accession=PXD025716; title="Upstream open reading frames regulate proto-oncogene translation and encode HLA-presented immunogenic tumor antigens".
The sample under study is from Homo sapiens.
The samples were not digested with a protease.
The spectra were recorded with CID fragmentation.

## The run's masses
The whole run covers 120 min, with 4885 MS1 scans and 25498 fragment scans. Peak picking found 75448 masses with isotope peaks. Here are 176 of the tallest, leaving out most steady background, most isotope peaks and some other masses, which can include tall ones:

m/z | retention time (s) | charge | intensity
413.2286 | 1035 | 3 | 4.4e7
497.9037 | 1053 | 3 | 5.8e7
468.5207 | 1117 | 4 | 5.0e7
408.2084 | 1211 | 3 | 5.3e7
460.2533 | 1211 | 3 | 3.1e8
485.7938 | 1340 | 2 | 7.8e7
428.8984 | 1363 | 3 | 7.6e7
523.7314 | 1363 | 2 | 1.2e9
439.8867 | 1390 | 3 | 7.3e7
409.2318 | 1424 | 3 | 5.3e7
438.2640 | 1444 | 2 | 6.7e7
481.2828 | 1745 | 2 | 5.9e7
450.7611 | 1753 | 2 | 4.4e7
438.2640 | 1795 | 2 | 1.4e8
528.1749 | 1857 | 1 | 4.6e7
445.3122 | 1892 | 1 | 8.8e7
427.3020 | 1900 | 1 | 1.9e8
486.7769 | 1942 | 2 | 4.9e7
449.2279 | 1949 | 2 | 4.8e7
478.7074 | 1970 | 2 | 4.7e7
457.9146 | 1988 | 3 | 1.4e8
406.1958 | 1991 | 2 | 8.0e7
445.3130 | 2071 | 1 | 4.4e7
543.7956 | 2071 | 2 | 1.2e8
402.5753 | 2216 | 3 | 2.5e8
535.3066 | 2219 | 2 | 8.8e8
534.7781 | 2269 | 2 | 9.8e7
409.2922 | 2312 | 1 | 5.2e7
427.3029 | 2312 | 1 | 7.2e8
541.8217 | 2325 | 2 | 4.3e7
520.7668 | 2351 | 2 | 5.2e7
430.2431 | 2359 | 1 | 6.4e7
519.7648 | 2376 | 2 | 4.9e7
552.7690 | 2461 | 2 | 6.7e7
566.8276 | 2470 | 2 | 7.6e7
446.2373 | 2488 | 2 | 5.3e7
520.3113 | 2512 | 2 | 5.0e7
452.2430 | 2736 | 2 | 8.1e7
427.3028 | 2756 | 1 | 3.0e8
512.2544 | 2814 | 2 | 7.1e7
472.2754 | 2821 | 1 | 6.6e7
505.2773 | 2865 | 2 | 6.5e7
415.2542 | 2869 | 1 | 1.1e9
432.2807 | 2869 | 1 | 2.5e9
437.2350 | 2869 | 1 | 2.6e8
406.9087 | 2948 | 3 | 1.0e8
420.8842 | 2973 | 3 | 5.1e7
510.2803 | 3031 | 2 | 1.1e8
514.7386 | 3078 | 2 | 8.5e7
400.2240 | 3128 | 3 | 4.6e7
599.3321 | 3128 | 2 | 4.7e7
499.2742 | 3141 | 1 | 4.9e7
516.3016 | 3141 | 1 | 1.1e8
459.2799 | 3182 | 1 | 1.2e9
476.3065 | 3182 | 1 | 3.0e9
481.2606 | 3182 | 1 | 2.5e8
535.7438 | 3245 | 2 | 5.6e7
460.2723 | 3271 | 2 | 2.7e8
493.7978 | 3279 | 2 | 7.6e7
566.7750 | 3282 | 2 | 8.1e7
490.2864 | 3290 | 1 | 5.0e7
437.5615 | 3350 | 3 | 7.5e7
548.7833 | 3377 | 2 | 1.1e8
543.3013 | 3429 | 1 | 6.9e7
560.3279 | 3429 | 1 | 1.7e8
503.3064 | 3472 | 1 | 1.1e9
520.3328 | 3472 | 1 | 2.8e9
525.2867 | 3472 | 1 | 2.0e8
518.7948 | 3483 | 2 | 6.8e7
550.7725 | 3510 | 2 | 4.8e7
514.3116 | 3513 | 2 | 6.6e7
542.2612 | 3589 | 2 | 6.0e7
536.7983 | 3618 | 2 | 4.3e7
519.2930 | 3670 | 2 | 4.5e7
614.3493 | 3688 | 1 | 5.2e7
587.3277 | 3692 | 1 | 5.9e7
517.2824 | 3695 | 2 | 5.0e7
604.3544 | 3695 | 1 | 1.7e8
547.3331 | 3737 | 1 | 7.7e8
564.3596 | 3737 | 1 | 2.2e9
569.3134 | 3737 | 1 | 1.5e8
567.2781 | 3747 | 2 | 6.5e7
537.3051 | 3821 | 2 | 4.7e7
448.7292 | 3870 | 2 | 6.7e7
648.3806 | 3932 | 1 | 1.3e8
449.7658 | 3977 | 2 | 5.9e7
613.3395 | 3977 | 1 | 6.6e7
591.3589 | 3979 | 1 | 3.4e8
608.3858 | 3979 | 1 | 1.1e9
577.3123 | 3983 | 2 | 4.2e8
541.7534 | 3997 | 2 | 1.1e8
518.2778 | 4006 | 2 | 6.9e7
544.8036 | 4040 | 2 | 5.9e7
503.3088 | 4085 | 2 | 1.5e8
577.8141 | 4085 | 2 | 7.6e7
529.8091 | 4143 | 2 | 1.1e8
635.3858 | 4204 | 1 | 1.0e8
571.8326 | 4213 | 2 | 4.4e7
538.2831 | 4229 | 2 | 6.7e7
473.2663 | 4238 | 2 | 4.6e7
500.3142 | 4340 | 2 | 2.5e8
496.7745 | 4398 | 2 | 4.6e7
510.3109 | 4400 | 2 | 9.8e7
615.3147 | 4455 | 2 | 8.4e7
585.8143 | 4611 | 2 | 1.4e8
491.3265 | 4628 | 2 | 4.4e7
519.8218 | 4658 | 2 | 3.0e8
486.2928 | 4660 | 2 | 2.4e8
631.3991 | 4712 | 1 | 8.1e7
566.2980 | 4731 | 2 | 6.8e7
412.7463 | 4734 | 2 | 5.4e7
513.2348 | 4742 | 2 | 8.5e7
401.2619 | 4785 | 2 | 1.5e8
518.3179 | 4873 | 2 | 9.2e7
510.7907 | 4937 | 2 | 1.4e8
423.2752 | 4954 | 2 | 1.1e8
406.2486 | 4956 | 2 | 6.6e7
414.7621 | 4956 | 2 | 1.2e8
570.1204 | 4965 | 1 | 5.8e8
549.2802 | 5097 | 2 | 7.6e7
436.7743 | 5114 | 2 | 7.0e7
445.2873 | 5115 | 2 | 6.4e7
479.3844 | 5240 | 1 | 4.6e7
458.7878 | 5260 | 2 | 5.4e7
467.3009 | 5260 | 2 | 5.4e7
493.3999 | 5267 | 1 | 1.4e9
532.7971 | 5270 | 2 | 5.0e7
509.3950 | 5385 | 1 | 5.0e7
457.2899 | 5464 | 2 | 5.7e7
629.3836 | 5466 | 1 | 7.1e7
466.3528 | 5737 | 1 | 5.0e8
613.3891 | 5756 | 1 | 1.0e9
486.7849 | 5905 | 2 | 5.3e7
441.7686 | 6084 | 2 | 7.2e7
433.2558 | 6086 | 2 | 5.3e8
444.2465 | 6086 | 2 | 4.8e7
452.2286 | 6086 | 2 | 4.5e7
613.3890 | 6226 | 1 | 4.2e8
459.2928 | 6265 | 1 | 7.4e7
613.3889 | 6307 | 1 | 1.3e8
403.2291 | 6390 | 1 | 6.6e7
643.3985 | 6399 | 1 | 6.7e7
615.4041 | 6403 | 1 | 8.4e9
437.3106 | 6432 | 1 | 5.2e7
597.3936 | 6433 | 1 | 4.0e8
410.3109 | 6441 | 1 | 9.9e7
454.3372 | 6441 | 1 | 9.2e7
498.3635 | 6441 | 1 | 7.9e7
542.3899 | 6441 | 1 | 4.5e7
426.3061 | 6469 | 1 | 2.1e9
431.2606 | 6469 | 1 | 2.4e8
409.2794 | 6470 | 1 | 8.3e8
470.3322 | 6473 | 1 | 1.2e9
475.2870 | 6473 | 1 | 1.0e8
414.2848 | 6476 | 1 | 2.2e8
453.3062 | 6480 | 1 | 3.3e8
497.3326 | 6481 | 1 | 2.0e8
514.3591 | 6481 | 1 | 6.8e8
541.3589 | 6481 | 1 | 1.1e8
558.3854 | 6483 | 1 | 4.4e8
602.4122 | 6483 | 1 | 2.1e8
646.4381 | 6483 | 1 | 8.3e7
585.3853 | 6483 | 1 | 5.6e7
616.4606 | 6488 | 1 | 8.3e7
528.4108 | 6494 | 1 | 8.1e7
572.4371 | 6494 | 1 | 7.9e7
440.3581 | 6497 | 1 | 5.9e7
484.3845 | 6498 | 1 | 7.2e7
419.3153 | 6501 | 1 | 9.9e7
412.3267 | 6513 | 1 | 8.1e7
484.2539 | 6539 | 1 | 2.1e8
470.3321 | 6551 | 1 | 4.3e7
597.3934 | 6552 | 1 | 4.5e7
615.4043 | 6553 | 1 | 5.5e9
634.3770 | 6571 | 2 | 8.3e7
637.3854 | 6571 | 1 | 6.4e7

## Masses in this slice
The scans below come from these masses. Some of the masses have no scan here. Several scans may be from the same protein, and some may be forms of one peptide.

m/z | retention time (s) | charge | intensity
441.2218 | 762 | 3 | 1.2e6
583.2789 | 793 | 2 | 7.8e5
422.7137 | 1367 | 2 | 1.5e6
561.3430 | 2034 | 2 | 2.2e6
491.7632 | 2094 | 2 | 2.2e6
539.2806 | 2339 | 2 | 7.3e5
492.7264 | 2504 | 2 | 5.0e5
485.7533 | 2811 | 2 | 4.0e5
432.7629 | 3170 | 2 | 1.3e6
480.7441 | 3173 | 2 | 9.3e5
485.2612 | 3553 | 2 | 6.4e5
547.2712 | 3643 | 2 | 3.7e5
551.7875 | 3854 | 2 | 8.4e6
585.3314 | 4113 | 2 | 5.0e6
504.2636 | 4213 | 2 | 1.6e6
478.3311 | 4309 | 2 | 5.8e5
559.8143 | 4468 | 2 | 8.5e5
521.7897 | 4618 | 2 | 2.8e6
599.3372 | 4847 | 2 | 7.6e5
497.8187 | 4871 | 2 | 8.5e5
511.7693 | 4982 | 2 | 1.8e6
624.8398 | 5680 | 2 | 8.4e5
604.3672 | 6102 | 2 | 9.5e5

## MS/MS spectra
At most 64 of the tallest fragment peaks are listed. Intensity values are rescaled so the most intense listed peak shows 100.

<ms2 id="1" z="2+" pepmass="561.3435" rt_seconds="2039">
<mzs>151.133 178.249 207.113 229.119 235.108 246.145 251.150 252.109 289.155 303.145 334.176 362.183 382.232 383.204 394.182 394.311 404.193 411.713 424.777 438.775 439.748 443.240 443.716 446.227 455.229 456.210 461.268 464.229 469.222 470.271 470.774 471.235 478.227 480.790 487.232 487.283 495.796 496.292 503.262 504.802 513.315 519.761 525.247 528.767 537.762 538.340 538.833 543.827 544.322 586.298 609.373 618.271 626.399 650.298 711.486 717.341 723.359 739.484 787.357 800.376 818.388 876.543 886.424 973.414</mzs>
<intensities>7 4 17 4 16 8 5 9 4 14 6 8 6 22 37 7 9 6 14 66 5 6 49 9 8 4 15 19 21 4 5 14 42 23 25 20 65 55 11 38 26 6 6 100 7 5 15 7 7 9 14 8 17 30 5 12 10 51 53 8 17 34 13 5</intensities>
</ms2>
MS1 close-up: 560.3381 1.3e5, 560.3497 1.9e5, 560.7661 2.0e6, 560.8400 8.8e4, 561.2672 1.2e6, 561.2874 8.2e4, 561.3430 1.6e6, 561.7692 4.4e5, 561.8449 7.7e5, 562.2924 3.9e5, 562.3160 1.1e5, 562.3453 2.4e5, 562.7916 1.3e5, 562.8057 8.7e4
Peak annotations:
y2-NH3 229.119
y2 246.145
y3 383.204
b7^2+ 438.775
b8-NH3^2+ 487.283
b8^2+ 495.796
y4 496.292
b4 513.315
y5 609.373
b5 626.399
a6 711.486
b6 739.484
b7 876.543
Putative IDs:
  KRIDIIHNL - 90%
  IRSVVALHNL - 5%
The fragments do not clearly separate these candidates.
Protein: YEATS domain-containing protein 2 (YEATS2, Q9ULM3)
Probably mixed in: AYVHM(+15.99)VTHF, 2+, precursor 560.77. Ions: b2 235.108, y2 303.145, b3 334.176, y3 404.193, b4 471.235, y4 503.262, b5 618.271, y5 650.298, b6 717.341, y6 787.357, b7 818.388, y7 886.424

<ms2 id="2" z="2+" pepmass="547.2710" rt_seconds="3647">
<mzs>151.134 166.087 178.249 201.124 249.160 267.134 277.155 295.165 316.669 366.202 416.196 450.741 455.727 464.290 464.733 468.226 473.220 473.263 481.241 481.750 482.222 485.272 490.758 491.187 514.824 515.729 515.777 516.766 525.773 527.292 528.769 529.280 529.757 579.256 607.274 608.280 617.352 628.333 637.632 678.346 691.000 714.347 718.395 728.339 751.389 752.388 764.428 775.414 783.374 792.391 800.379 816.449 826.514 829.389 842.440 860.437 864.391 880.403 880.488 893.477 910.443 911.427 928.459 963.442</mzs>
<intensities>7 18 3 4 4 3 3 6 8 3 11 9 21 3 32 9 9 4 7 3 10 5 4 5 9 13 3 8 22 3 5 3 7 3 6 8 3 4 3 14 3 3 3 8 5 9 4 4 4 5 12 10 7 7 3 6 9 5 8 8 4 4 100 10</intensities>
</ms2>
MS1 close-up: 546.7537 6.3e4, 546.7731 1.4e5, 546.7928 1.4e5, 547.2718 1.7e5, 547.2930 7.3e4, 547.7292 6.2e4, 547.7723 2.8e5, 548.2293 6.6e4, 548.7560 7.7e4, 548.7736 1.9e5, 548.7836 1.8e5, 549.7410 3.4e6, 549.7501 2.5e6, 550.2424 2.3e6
Peak annotations:
y1 166.087
y3 366.202
b4 416.196
y6 678.346
b7 728.339
y7 792.391
b8 829.389
b9-H2O 910.443
b9-NH3 911.427
b9 928.459
Putative IDs:
  VAMNPTNTVF - 99%
Protein: Heat shock cognate 71 kDa protein (HSPA8, P11142)

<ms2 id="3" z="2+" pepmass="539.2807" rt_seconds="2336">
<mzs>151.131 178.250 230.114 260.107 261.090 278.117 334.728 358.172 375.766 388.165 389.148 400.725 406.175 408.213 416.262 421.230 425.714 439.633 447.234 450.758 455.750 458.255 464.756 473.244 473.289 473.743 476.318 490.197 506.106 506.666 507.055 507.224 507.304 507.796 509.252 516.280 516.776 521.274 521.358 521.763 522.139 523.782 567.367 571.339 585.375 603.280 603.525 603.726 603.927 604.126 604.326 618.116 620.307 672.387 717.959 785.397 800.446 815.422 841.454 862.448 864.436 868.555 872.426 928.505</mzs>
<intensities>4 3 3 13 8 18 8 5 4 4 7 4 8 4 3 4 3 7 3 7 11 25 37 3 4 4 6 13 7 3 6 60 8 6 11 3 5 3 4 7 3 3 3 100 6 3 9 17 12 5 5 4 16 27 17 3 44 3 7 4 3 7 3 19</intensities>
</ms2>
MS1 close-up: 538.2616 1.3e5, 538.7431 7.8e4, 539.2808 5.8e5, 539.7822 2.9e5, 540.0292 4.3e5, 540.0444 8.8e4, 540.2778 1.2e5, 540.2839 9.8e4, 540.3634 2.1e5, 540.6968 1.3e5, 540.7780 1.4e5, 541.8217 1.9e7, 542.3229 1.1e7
Peak annotations:
TQ internal 230.114
y2-H2O 260.107
y2-NH3 261.090
y2 278.117
TQQ internal 358.172
y3-H2O 388.165
y3-NH3 389.148
b7^2+ 400.725
y3 406.175
b8-H2O^2+ 455.750
b4 458.255
b8^2+ 464.756
y4-NH3 490.197
y4 507.224
b5 571.339
y5-NH3 603.280
y5 620.307
b6 672.387
b7 800.446
y7 864.436
b8 928.505
Putative IDs:
  GRMIITQQM - 99%
Protein: Phospholipid-transporting ATPase IF (ATP11B, Q9Y2G3)

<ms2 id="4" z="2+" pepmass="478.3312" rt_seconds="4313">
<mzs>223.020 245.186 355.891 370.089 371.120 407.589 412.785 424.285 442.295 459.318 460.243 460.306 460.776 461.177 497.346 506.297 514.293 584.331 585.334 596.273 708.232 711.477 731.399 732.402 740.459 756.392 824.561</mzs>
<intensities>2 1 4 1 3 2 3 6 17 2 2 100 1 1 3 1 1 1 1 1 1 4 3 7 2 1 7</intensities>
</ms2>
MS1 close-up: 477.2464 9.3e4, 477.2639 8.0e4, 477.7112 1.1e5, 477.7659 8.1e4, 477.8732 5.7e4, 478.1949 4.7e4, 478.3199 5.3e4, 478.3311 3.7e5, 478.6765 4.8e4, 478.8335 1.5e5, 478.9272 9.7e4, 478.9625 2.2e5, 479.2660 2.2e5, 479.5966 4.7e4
Peak annotations:
y2 245.186
b8^2+ 412.785
y4 459.318
b5 497.346
b7 711.477
b8 824.561
Putative IDs:
  KLLAATLLL - 55%
  KVVLGLTLL - 25%
  AKLIALTLL - 10%
The fragments do not clearly separate these candidates.
Protein: Tumor necrosis factor ligand superfamily member 13B (TNFSF13B, Q9Y275), if the peptide is right

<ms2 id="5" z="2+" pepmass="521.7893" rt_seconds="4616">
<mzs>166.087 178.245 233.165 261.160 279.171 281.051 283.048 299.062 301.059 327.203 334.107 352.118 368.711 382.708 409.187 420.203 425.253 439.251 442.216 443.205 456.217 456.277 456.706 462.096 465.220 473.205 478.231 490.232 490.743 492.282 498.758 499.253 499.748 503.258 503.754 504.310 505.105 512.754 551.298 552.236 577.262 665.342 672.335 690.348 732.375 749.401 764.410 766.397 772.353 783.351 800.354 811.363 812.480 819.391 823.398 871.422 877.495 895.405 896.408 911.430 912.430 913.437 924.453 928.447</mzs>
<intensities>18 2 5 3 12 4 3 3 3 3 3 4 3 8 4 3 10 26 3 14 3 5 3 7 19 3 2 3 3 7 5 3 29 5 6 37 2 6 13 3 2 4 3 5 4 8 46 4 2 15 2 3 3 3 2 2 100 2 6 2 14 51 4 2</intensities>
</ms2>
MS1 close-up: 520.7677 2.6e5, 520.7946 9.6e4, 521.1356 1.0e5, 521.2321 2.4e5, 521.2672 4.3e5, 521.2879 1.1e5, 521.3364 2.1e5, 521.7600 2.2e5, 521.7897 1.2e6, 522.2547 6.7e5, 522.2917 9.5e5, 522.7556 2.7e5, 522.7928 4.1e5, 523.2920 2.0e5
Peak annotations:
y1 166.087
y2-H2O 261.160
y2 279.171
NVL internal 327.203
b7^2+ 382.708
b8^2+ 439.251
y4 492.282
b5 551.298
b6 665.342
b7 764.410
b8 877.495
Putative IDs:
  KAFGFNVLF - 99%
Protein: C-terminal-binding protein 1 (CTBP1, Q13363)

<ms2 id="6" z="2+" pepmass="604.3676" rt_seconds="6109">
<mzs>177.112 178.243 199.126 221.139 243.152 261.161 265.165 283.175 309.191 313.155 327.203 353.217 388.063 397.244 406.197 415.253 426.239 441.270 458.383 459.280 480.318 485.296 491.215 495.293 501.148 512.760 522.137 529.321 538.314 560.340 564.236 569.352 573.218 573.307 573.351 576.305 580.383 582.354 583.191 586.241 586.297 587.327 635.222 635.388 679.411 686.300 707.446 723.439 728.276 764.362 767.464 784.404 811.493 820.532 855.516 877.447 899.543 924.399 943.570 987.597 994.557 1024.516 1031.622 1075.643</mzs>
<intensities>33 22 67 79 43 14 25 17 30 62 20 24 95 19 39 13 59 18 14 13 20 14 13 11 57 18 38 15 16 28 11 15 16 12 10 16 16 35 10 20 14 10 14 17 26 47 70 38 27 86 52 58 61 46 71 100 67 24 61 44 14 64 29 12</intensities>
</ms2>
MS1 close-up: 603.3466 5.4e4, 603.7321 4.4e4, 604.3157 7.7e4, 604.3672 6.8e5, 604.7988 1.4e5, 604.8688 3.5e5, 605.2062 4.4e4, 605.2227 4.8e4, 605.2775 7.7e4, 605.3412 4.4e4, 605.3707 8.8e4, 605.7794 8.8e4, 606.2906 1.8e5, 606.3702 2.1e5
Peak annotations: nothing assigned
Putative IDs: no peptide assigned

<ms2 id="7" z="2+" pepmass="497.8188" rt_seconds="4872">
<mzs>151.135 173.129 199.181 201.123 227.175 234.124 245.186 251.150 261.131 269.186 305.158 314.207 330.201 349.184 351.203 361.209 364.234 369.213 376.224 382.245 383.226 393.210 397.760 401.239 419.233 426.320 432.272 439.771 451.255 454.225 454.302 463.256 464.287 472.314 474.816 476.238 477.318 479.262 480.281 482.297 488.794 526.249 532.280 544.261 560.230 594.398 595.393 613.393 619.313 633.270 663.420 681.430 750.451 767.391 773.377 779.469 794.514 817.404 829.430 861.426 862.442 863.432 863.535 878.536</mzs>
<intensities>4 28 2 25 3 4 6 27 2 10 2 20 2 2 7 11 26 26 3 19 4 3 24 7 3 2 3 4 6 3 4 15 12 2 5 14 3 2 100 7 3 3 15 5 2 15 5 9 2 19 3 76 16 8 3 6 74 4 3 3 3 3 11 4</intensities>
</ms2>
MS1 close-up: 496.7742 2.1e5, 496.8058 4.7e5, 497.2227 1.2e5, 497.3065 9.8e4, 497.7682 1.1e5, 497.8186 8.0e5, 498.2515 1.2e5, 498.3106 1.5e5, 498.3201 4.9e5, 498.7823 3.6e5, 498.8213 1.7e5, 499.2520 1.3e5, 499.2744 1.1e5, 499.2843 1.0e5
Peak annotations:
a2 173.129
b2 201.123
y2-H2O 227.175
y2 245.186
IH internal 251.150
b3 314.207
y3-H2O 364.234
y3 382.245
b4-H2O 383.226
y7^2+ 397.760
b4 401.239
b8^2+ 432.272
y8^2+ 454.302
y4-H2O 477.318
b5-H2O 482.297
y5 594.398
b6 613.393
y6-H2O 663.420
y6 681.430
b7 750.451
y7 794.514
b8 863.535
Putative IDs:
  SLISVIHLI - 99%
Protein: CDP-diacylglycerol--inositol 3-phosphatidyltransferase (CDIPT, O14735)

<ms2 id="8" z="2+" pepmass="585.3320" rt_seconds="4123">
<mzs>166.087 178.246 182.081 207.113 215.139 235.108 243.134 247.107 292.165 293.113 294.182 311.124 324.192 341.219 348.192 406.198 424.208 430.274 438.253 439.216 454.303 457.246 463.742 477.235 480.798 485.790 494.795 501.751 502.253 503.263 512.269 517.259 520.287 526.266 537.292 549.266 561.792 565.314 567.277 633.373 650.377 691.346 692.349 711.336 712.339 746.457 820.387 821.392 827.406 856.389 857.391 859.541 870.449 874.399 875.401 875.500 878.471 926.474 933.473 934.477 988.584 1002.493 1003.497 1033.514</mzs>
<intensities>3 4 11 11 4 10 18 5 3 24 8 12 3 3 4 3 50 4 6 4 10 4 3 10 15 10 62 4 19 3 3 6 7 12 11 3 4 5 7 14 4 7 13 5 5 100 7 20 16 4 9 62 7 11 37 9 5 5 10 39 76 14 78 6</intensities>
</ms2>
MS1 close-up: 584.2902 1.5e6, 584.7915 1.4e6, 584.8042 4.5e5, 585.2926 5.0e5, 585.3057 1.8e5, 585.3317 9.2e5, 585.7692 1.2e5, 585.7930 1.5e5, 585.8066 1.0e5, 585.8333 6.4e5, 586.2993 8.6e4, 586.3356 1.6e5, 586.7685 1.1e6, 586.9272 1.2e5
Peak annotations:
y1 182.081
LE-CO internal 215.139
LE internal 243.134
y2-H2O 293.113
y2 311.124
y3-H2O 406.198
y3 424.208
b7^2+ 430.274
b8-H2O^2+ 485.790
b8^2+ 494.795
b4-NH3 503.263
b4 520.287
y4 537.292
b5 633.373
y5 650.377
b6 746.457
b7 859.541
b8 988.584
Putative IDs:
  TRVYLILEY - 99%
Protein: Aurora kinase A (AURKA, O14965)
Probably mixed in: AYLESFYKF, 2+, precursor 584.29. Ions: y1 166.087, b2 235.108, y2 294.182, b3 348.192, y3 457.246, b4 477.235, y5 691.346, b6 711.336, y6 820.387, b7 874.399, y7 933.473, b8 1002.493

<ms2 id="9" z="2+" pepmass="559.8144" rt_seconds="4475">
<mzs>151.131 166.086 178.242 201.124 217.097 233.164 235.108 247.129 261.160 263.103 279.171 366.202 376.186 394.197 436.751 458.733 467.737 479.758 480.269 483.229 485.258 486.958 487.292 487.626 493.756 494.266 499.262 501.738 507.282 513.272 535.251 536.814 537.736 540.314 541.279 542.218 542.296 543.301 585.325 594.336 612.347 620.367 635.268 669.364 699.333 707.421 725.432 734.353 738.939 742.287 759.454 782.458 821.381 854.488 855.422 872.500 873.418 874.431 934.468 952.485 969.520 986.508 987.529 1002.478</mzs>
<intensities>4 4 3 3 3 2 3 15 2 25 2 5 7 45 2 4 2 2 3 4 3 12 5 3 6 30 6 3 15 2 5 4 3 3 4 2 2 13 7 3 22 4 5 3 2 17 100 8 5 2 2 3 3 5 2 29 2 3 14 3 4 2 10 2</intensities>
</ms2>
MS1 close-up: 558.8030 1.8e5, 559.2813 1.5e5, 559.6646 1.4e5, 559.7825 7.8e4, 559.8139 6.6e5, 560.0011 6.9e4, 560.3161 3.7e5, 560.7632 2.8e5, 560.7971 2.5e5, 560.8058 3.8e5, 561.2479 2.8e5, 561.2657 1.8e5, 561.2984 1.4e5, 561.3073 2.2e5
Peak annotations:
IF-CO internal 233.164
FD-CO internal 235.108
y2 247.129
IF internal 261.160
FD internal 263.103
y3-H2O 376.186
y3 394.197
b7^2+ 436.751
b8-H2O^2+ 485.258
b8^2+ 494.266
b4 499.262
y4 507.282
b5-H2O 594.336
b5 612.347
y5 620.367
b6-H2O 707.421
b6 725.432
b7-H2O 854.488
b7 872.500
b8-H2O 969.520
b8 987.529
Putative IDs:
  ERNVLIFDL - 99%
Protein: Heat shock cognate 71 kDa protein (HSPA8, P11142) (or a close relative)

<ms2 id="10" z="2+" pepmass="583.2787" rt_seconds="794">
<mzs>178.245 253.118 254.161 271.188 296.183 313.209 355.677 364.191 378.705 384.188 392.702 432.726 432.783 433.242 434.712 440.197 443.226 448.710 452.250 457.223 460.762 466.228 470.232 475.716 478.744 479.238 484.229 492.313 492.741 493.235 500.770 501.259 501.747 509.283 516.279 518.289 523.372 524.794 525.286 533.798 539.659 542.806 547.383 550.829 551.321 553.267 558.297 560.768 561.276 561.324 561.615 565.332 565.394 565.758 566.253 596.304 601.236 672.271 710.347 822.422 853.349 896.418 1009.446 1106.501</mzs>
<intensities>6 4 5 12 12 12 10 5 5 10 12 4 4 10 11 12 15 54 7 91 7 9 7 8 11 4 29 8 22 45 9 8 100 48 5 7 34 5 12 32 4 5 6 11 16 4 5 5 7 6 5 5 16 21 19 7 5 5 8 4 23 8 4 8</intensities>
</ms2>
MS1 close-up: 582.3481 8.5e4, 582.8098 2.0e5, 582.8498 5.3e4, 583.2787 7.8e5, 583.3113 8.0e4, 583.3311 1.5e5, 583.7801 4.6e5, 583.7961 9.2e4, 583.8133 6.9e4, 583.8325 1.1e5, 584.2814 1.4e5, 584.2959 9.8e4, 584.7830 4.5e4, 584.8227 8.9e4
Peak annotations:
y2 253.118
b2-NH3 296.183
b2 313.209
b5-NH3^2+ 355.677
b5^2+ 364.191
b6-NH3^2+ 384.188
b6^2+ 392.702
b3-NH3 433.242
b7-NH3^2+ 448.710
b7^2+ 457.223
b8-NH3^2+ 484.229
b8^2+ 492.741
b4-NH3 596.304
b5-NH3 710.347
y7 853.349
b7-NH3 896.418
y8 1009.446
Putative IDs:
  RRHYNGEAY - 99%
Protein: DnaJ homolog subfamily A member 1 (DNAJA1, P31689)

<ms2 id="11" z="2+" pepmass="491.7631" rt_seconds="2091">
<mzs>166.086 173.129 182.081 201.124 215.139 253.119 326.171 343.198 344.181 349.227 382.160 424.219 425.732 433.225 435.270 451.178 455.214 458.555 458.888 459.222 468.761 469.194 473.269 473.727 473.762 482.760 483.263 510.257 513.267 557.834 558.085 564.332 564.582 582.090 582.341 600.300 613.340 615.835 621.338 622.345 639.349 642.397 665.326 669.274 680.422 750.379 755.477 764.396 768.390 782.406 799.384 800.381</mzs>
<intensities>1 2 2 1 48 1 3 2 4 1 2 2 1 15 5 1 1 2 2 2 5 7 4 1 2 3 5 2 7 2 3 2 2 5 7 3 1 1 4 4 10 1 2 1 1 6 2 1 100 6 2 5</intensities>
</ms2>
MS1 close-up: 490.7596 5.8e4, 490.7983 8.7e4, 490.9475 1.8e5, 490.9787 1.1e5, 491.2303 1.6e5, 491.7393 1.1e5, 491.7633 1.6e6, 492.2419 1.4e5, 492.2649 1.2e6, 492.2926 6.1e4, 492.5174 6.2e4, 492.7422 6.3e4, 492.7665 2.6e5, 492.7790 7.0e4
Peak annotations:
a2 173.129
b2 201.124
y2 215.139
y3-H2O 326.171
y3 344.181
b8-H2O^2+ 424.219
b8^2+ 433.225
prec-H2O^2+ 482.760
b6-H2O 621.338
b6 639.349
b7-H2O 750.379
y7-H2O 764.396
b7 768.390
y7 782.406
Putative IDs:
  SLSHTIEPV - 99%
Protein: Germinal-center associated nuclear protein (MCM3AP, O60318)

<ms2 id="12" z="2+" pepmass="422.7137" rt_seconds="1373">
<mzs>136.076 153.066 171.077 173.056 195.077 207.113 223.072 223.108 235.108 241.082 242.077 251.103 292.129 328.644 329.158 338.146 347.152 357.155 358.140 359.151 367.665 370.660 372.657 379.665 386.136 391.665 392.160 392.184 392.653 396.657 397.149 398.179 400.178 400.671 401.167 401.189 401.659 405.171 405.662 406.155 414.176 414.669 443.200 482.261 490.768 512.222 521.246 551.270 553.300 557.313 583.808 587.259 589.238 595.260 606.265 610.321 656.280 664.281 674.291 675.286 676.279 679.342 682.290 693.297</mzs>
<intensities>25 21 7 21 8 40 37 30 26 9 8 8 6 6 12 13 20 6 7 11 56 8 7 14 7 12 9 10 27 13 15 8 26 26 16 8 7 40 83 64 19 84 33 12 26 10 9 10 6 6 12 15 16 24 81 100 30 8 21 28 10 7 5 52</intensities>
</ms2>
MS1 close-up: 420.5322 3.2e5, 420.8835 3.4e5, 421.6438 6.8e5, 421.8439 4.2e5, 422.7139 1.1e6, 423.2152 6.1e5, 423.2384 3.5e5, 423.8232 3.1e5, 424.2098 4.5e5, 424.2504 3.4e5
Peak annotations:
imm. Y 136.076
a2 207.113
b2 235.108
b3 292.129
y4 482.261
y5 553.300
y6 610.321
b7 679.342
Putative IDs:
  AYGASKTF - 99%
Protein: Replication protein A 70 kDa DNA-binding subunit (RPA1, P27694)

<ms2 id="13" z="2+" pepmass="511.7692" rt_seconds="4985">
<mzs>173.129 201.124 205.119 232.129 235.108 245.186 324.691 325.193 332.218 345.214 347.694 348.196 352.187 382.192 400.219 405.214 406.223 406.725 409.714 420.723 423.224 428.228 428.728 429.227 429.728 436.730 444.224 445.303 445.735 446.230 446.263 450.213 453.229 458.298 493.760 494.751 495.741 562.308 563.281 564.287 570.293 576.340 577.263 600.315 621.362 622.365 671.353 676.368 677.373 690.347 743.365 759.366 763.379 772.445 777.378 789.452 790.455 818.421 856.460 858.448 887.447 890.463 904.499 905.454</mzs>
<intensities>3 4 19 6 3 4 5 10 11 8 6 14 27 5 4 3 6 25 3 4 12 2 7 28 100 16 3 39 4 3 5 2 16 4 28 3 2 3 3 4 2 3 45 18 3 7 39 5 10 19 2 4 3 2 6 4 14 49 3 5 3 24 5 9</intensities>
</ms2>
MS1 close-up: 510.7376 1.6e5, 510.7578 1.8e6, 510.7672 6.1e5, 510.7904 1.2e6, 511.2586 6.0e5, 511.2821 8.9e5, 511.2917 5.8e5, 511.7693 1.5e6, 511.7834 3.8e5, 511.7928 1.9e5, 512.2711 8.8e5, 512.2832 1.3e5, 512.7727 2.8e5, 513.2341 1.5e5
Peak annotations:
y2 205.119
y3 352.187
y4-H2O 405.214
y4 423.224
y5 570.293
b5 600.315
b6 671.353
y7-H2O 763.379
b7 818.421
b8-H2O 887.447
b8 905.454
Putative IDs:
  QLPNFAFSV - 99%
Protein: Ribosome quality control complex subunit TCF25 (TCF25, Q9BQ70)
Probably mixed in: SLAQYLINV, 2+, precursor 510.79. Ions: b2 201.124, y2 232.129, y3 345.214, b4 400.219, y4 458.298, b5 563.281, y5 621.362, b6 676.368, b7 789.452

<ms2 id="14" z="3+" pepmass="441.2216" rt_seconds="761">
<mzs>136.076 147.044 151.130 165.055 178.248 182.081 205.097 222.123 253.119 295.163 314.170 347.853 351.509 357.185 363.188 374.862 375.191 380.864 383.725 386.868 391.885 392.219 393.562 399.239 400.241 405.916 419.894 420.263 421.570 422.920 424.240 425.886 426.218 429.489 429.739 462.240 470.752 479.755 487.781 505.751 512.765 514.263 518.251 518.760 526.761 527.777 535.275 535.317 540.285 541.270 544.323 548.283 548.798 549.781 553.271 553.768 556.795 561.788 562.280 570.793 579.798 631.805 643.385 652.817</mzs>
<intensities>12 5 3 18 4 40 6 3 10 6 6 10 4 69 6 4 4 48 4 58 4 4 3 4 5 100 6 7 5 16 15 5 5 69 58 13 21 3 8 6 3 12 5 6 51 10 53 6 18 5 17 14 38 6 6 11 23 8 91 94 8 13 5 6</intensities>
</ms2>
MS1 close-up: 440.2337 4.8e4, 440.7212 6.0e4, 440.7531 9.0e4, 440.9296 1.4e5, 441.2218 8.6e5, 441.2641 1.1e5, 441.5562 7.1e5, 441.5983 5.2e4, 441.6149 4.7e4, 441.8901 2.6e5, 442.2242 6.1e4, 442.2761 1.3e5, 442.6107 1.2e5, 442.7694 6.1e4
Compared with scan 10, this peptide measures about 156.10 Da heavier. The peaks in common include scan 10's y2. Shifted by that mass, divided by the ion's charge: that scan's b6^2+ to 470.752 (b7^2+ here), b7^2+ to 535.275 (b8^2+ here), b8^2+ to 570.793 (b9^2+ here).
Peak annotations:
imm. Y 136.076
y1 182.081
y2 253.119
b7-NH3^2+ 462.240
b7^2+ 470.752
b8-NH3^2+ 526.761
b8^2+ 535.275
b9-H2O^2+ 561.788
b9-NH3^2+ 562.280
b9^2+ 570.793
Putative IDs:
  RRRHYNGEAY - 90%
Protein: DnaJ homolog subfamily A member 1 (DNAJA1, P31689)

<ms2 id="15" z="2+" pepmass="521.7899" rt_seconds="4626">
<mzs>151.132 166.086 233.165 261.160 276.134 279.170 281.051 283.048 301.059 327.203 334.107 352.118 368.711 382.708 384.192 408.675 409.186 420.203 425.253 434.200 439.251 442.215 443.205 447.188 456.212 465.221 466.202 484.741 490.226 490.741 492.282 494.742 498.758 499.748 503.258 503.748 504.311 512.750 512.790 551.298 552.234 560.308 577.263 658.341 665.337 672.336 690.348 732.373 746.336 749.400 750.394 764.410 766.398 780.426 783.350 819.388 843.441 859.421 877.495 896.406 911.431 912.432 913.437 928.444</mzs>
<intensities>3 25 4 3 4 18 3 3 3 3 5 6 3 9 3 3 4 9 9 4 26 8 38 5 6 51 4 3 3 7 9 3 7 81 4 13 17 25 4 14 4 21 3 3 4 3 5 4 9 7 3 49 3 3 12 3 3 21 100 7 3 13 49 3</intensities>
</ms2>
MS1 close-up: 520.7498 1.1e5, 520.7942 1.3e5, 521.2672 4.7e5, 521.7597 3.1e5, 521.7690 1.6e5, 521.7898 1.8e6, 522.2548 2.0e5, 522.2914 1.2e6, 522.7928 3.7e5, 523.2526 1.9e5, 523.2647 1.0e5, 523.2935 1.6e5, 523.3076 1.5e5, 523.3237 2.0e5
Same precursor as scan 5 and at about the same time. Shared peaks include scan 5's b6, b7, b7^2+, b8, b8^2+, y1, y2 and y4.
Peak annotations:
y1 166.086
y2-H2O 261.160
AFG internal 276.134
y2 279.170
NVL internal 327.203
b7^2+ 382.708
b8^2+ 439.251
y4 492.282
prec-H2O^2+ 512.790
b5 551.298
b6 665.337
b7 764.410
y7 843.441
b8 877.495
Putative IDs:
  KAFGFNVLF - 99%
Protein: C-terminal-binding protein 1 (CTBP1, Q13363)

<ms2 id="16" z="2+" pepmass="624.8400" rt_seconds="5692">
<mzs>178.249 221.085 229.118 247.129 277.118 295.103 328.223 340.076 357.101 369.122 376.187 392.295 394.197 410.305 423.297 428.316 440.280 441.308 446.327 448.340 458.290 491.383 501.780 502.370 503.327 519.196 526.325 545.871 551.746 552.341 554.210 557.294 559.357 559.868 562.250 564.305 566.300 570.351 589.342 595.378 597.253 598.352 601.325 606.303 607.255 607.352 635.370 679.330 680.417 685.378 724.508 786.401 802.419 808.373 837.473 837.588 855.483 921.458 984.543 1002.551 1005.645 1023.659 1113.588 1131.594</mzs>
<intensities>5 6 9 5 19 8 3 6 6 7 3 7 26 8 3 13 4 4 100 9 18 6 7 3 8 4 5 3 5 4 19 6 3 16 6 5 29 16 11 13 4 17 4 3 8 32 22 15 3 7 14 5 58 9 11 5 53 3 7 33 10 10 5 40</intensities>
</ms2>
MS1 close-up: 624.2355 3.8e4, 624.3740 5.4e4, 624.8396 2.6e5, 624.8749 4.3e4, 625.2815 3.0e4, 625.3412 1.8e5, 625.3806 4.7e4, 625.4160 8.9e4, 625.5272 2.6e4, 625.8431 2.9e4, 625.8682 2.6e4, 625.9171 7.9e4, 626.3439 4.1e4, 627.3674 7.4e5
Peak annotations:
y2-H2O 229.118
y2 247.129
b3 328.223
y3-H2O 376.187
y3 394.197
b4-H2O 423.297
b4 441.308
b5-H2O 552.341
y5 564.305
b5 570.351
y6 679.330
b6 685.378
y7 808.373
b8-H2O 837.473
b8 855.483
y8 921.458
b9-H2O 984.543
b9 1002.551
b10-H2O 1113.588
b10 1131.594
Putative IDs:
  ILTIEDGIFEV - 99%
Protein: Heat shock cognate 71 kDa protein (HSPA8, P11142) (or a close relative)

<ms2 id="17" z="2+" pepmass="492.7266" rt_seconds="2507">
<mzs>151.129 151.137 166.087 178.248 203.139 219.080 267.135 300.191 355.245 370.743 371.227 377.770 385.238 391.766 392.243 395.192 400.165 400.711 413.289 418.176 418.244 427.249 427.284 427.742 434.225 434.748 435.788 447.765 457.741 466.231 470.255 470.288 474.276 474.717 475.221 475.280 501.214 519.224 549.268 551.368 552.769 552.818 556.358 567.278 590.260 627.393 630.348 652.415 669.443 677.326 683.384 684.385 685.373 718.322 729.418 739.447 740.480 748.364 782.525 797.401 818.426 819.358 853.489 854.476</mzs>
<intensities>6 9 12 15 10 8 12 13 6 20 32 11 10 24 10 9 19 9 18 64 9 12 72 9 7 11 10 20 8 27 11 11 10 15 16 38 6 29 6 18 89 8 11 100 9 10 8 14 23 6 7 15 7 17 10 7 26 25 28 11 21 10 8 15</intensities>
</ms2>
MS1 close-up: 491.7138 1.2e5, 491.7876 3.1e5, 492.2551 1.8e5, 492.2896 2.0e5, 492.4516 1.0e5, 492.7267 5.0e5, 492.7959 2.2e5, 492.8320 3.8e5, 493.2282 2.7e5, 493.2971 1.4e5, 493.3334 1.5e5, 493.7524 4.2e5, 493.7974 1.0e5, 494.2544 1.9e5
Peak annotations:
y1 166.087
b2 219.080
y2 267.135
y3 395.192
b5-H2O 400.165
b5 418.176
y4 466.231
b6-H2O 501.214
b6 519.224
y5-H2O 549.268
y5 567.278
b7 590.260
y7-H2O 677.326
b8 718.322
y8-H2O 748.364
Putative IDs:
  SMAGATAQTF - 99%
Protein: Mitochondrial adenyl nucleotide antiporter SLC25A24 (SLC25A24, Q6NUK1)

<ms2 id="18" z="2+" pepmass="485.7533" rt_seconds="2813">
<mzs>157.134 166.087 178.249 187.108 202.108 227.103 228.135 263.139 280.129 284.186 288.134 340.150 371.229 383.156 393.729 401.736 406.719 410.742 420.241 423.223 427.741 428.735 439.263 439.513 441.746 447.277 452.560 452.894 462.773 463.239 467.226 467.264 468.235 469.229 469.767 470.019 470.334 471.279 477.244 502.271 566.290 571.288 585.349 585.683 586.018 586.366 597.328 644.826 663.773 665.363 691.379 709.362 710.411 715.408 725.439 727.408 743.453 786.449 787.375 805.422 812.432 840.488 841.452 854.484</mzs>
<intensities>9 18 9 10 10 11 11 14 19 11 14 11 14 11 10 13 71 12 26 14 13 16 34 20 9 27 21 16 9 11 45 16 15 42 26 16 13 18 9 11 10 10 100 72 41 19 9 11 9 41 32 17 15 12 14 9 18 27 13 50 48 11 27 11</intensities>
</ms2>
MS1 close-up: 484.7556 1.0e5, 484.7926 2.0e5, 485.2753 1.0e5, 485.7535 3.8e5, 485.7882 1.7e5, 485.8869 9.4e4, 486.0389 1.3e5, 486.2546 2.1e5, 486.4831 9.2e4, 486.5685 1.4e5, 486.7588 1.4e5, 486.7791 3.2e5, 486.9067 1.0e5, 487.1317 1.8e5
Peak annotations:
y1 166.087
y2 280.129
b3-H2O 288.134
y7^2+ 406.719
prec-NH3^2+ 477.244
y6 665.363
b7 691.379
b8 805.422
y7 812.432
Putative IDs:
  ASFGKSINF - 95%
Protein: Dihydrolipoyl dehydrogenase, mitochondrial (DLD, P09622)

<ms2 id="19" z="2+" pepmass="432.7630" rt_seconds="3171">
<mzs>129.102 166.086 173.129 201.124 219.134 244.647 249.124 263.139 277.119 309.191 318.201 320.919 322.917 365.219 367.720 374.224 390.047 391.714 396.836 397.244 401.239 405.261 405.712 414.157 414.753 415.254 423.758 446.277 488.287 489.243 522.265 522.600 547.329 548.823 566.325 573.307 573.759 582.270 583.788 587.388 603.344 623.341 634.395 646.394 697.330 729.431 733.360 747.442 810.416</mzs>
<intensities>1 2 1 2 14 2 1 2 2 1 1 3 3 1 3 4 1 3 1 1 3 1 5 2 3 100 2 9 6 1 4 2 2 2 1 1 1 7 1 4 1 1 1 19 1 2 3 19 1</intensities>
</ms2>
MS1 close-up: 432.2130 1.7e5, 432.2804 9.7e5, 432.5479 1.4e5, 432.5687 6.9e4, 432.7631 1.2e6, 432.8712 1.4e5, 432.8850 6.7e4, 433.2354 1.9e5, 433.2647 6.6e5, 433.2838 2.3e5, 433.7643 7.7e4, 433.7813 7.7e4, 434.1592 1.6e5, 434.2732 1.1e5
Peak annotations:
y2-H2O 201.124
y2 219.134
y3 318.201
b7-H2O^2+ 365.219
b7^2+ 374.224
y4-H2O 401.239
prec-H2O^2+ 423.758
b4 446.277
b5 547.329
y5 566.325
y6 623.341
b6 646.394
b7-H2O 729.431
b7 747.442
Putative IDs:
  KLGFTVTV - 99%
Protein: Tripeptidyl-peptidase 2 (TPP2, P29144)

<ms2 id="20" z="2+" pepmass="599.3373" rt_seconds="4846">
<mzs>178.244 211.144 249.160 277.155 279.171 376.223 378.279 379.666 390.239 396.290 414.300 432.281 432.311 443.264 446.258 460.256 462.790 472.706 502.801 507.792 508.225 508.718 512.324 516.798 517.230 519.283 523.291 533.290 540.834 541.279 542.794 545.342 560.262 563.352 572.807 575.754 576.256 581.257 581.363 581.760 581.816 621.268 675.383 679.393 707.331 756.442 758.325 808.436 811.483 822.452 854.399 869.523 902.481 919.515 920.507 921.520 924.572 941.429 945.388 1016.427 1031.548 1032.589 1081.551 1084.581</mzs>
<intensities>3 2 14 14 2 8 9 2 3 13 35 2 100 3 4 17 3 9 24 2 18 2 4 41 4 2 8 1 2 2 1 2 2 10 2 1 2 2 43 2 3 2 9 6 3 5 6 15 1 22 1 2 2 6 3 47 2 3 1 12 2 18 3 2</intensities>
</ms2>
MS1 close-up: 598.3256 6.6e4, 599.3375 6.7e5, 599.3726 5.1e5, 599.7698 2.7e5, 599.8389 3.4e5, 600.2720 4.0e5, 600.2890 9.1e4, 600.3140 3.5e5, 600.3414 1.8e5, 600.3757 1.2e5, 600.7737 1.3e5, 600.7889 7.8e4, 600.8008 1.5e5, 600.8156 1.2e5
Peak annotations:
a2 249.160
b2 277.155
y2 279.171
y3 376.223
b3 390.239
b7^2+ 460.256
b8-H2O^2+ 507.792
b8^2+ 516.798
b4 519.283
y4 523.291
y8^2+ 542.794
b5 675.383
y5 679.393
y6 808.436
b6 822.452
b7-NH3 902.481
y7 921.520
b8 1032.589
y8 1084.581
Putative IDs:
  IYLERFPIF - 99%
Protein: U3 small nucleolar RNA-associated protein 18 homolog (UTP18, Q9Y5J1)

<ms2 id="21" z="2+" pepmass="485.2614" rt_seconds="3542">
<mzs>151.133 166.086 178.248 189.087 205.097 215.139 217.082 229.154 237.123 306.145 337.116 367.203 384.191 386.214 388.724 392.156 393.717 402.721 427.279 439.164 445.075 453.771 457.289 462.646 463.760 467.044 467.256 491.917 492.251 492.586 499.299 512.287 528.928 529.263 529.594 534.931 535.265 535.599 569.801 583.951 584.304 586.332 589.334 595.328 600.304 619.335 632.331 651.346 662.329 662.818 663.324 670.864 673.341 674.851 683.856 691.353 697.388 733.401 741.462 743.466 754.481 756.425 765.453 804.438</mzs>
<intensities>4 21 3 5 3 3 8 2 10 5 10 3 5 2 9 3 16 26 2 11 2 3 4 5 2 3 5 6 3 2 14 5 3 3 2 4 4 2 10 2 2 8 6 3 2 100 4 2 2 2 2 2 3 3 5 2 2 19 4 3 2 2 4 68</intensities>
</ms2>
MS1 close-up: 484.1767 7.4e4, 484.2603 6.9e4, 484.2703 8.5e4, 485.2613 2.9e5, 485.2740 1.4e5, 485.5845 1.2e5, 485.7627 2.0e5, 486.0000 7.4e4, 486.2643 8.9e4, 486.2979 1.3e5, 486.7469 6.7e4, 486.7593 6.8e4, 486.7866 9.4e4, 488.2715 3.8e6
Peak annotations:
y1 166.086
y2 237.123
SFA internal 306.145
b7^2+ 367.203
y3 384.191
b4 386.214
b8-H2O^2+ 393.717
b8^2+ 402.721
b5 499.299
y5 584.304
b6 586.332
b7 733.401
b8 804.438
Putative IDs:
  SRAALSFAF - 99%
Protein: E3 ubiquitin-protein ligase HERC2 (HERC2, O95714)

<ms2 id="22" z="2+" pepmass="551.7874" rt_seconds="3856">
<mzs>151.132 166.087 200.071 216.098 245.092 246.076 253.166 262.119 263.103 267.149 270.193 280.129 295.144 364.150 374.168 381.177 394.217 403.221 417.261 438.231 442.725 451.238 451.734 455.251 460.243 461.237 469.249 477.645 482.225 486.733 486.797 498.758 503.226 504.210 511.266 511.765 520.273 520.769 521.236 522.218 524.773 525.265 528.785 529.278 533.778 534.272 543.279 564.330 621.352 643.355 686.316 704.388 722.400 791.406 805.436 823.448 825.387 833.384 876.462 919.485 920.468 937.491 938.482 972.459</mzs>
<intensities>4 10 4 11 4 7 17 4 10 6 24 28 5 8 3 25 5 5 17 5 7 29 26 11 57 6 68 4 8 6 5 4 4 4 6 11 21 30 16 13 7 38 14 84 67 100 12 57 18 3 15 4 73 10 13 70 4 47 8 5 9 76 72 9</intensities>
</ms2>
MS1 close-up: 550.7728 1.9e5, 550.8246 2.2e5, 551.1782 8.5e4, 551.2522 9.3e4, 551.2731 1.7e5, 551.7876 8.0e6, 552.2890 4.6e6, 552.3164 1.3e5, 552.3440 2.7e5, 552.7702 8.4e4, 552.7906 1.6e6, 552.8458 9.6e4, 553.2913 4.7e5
Peak annotations:
y1 166.087
TN internal 216.098
b2-NH3 253.166
y2-H2O 262.119
y2-NH3 263.103
FF-CO internal 267.149
b2 270.193
y2 280.129
FF internal 295.144
y3-NH3 364.150
GTTN internal 374.168
y3 381.177
b7-H2O^2+ 403.221
b3 417.261
b8-H2O^2+ 460.243
b8^2+ 469.249
y4 482.225
y8-NH3^2+ 486.733
y5-H2O 521.236
y5-NH3 522.218
prec-NH3^2+ 543.279
b4 564.330
b5 621.352
y6 686.316
b6-H2O 704.388
b6 722.400
b7-H2O 805.436
b7 823.448
y7 833.384
b8-H2O 919.485
b8-NH3 920.468
b8 937.491
y8-NH3 972.459
Putative IDs:
  IRFFGTTNF - 99%
Protein: CAP-Gly domain-containing linker protein 4 (CLIP4, Q8N3C7)

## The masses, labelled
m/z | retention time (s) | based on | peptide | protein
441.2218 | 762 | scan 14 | RRRHYNGEAY | DNAJA1
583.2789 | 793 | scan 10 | RRHYNGEAY | DNAJA1
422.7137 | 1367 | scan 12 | AYGASKTF | RPA1
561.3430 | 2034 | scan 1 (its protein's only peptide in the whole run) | KRIDIIHNL | YEATS2 (rests on one peptide)
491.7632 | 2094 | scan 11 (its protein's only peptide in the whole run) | SLSHTIEPV | MCM3AP (rests on one peptide)
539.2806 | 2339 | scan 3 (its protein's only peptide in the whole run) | GRMIITQQM | ATP11B (rests on one peptide)
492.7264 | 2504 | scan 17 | SMAGATAQTF | SLC25A24
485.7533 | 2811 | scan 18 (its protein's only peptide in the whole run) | ASFGKSINF | DLD (rests on one peptide)
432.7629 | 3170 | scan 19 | KLGFTVTV | TPP2
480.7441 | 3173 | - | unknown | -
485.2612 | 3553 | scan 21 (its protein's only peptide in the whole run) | SRAALSFAF | HERC2 (rests on one peptide)
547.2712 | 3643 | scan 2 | VAMNPTNTVF | HSPA8
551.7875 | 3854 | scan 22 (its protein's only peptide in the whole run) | IRFFGTTNF | CLIP4 (rests on one peptide)
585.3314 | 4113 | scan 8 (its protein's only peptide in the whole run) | TRVYLILEY | AURKA (rests on one peptide)
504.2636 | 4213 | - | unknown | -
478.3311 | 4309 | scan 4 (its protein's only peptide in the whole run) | KLLAATLLL (uncertain) | TNFSF13B, if the peptide is right (rests on one peptide)
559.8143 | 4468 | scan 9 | ERNVLIFDL | HSPA8 (or a close relative)
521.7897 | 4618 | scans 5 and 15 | KAFGFNVLF | CTBP1
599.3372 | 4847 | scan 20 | IYLERFPIF | UTP18
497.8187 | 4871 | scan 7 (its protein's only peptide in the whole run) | SLISVIHLI | CDIPT (rests on one peptide)
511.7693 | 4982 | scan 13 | QLPNFAFSV | TCF25
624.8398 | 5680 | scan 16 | ILTIEDGIFEV | HSPA8 (or a close relative)
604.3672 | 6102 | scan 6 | unknown | -

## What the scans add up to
- Scans 2, 9 and 16: 3 peptides of Heat shock cognate 71 kDa protein (HSPA8, P11142). These scans cover residues 59-68, 192-200 and 209-219 of its 646 residues. 2 of the peptides could also come from a close relative.
- Scans 10 and 14: 2 peptides of DnaJ homolog subfamily A member 1 (DNAJA1, P31689). These scans cover residues 372-381 of its 397 residues.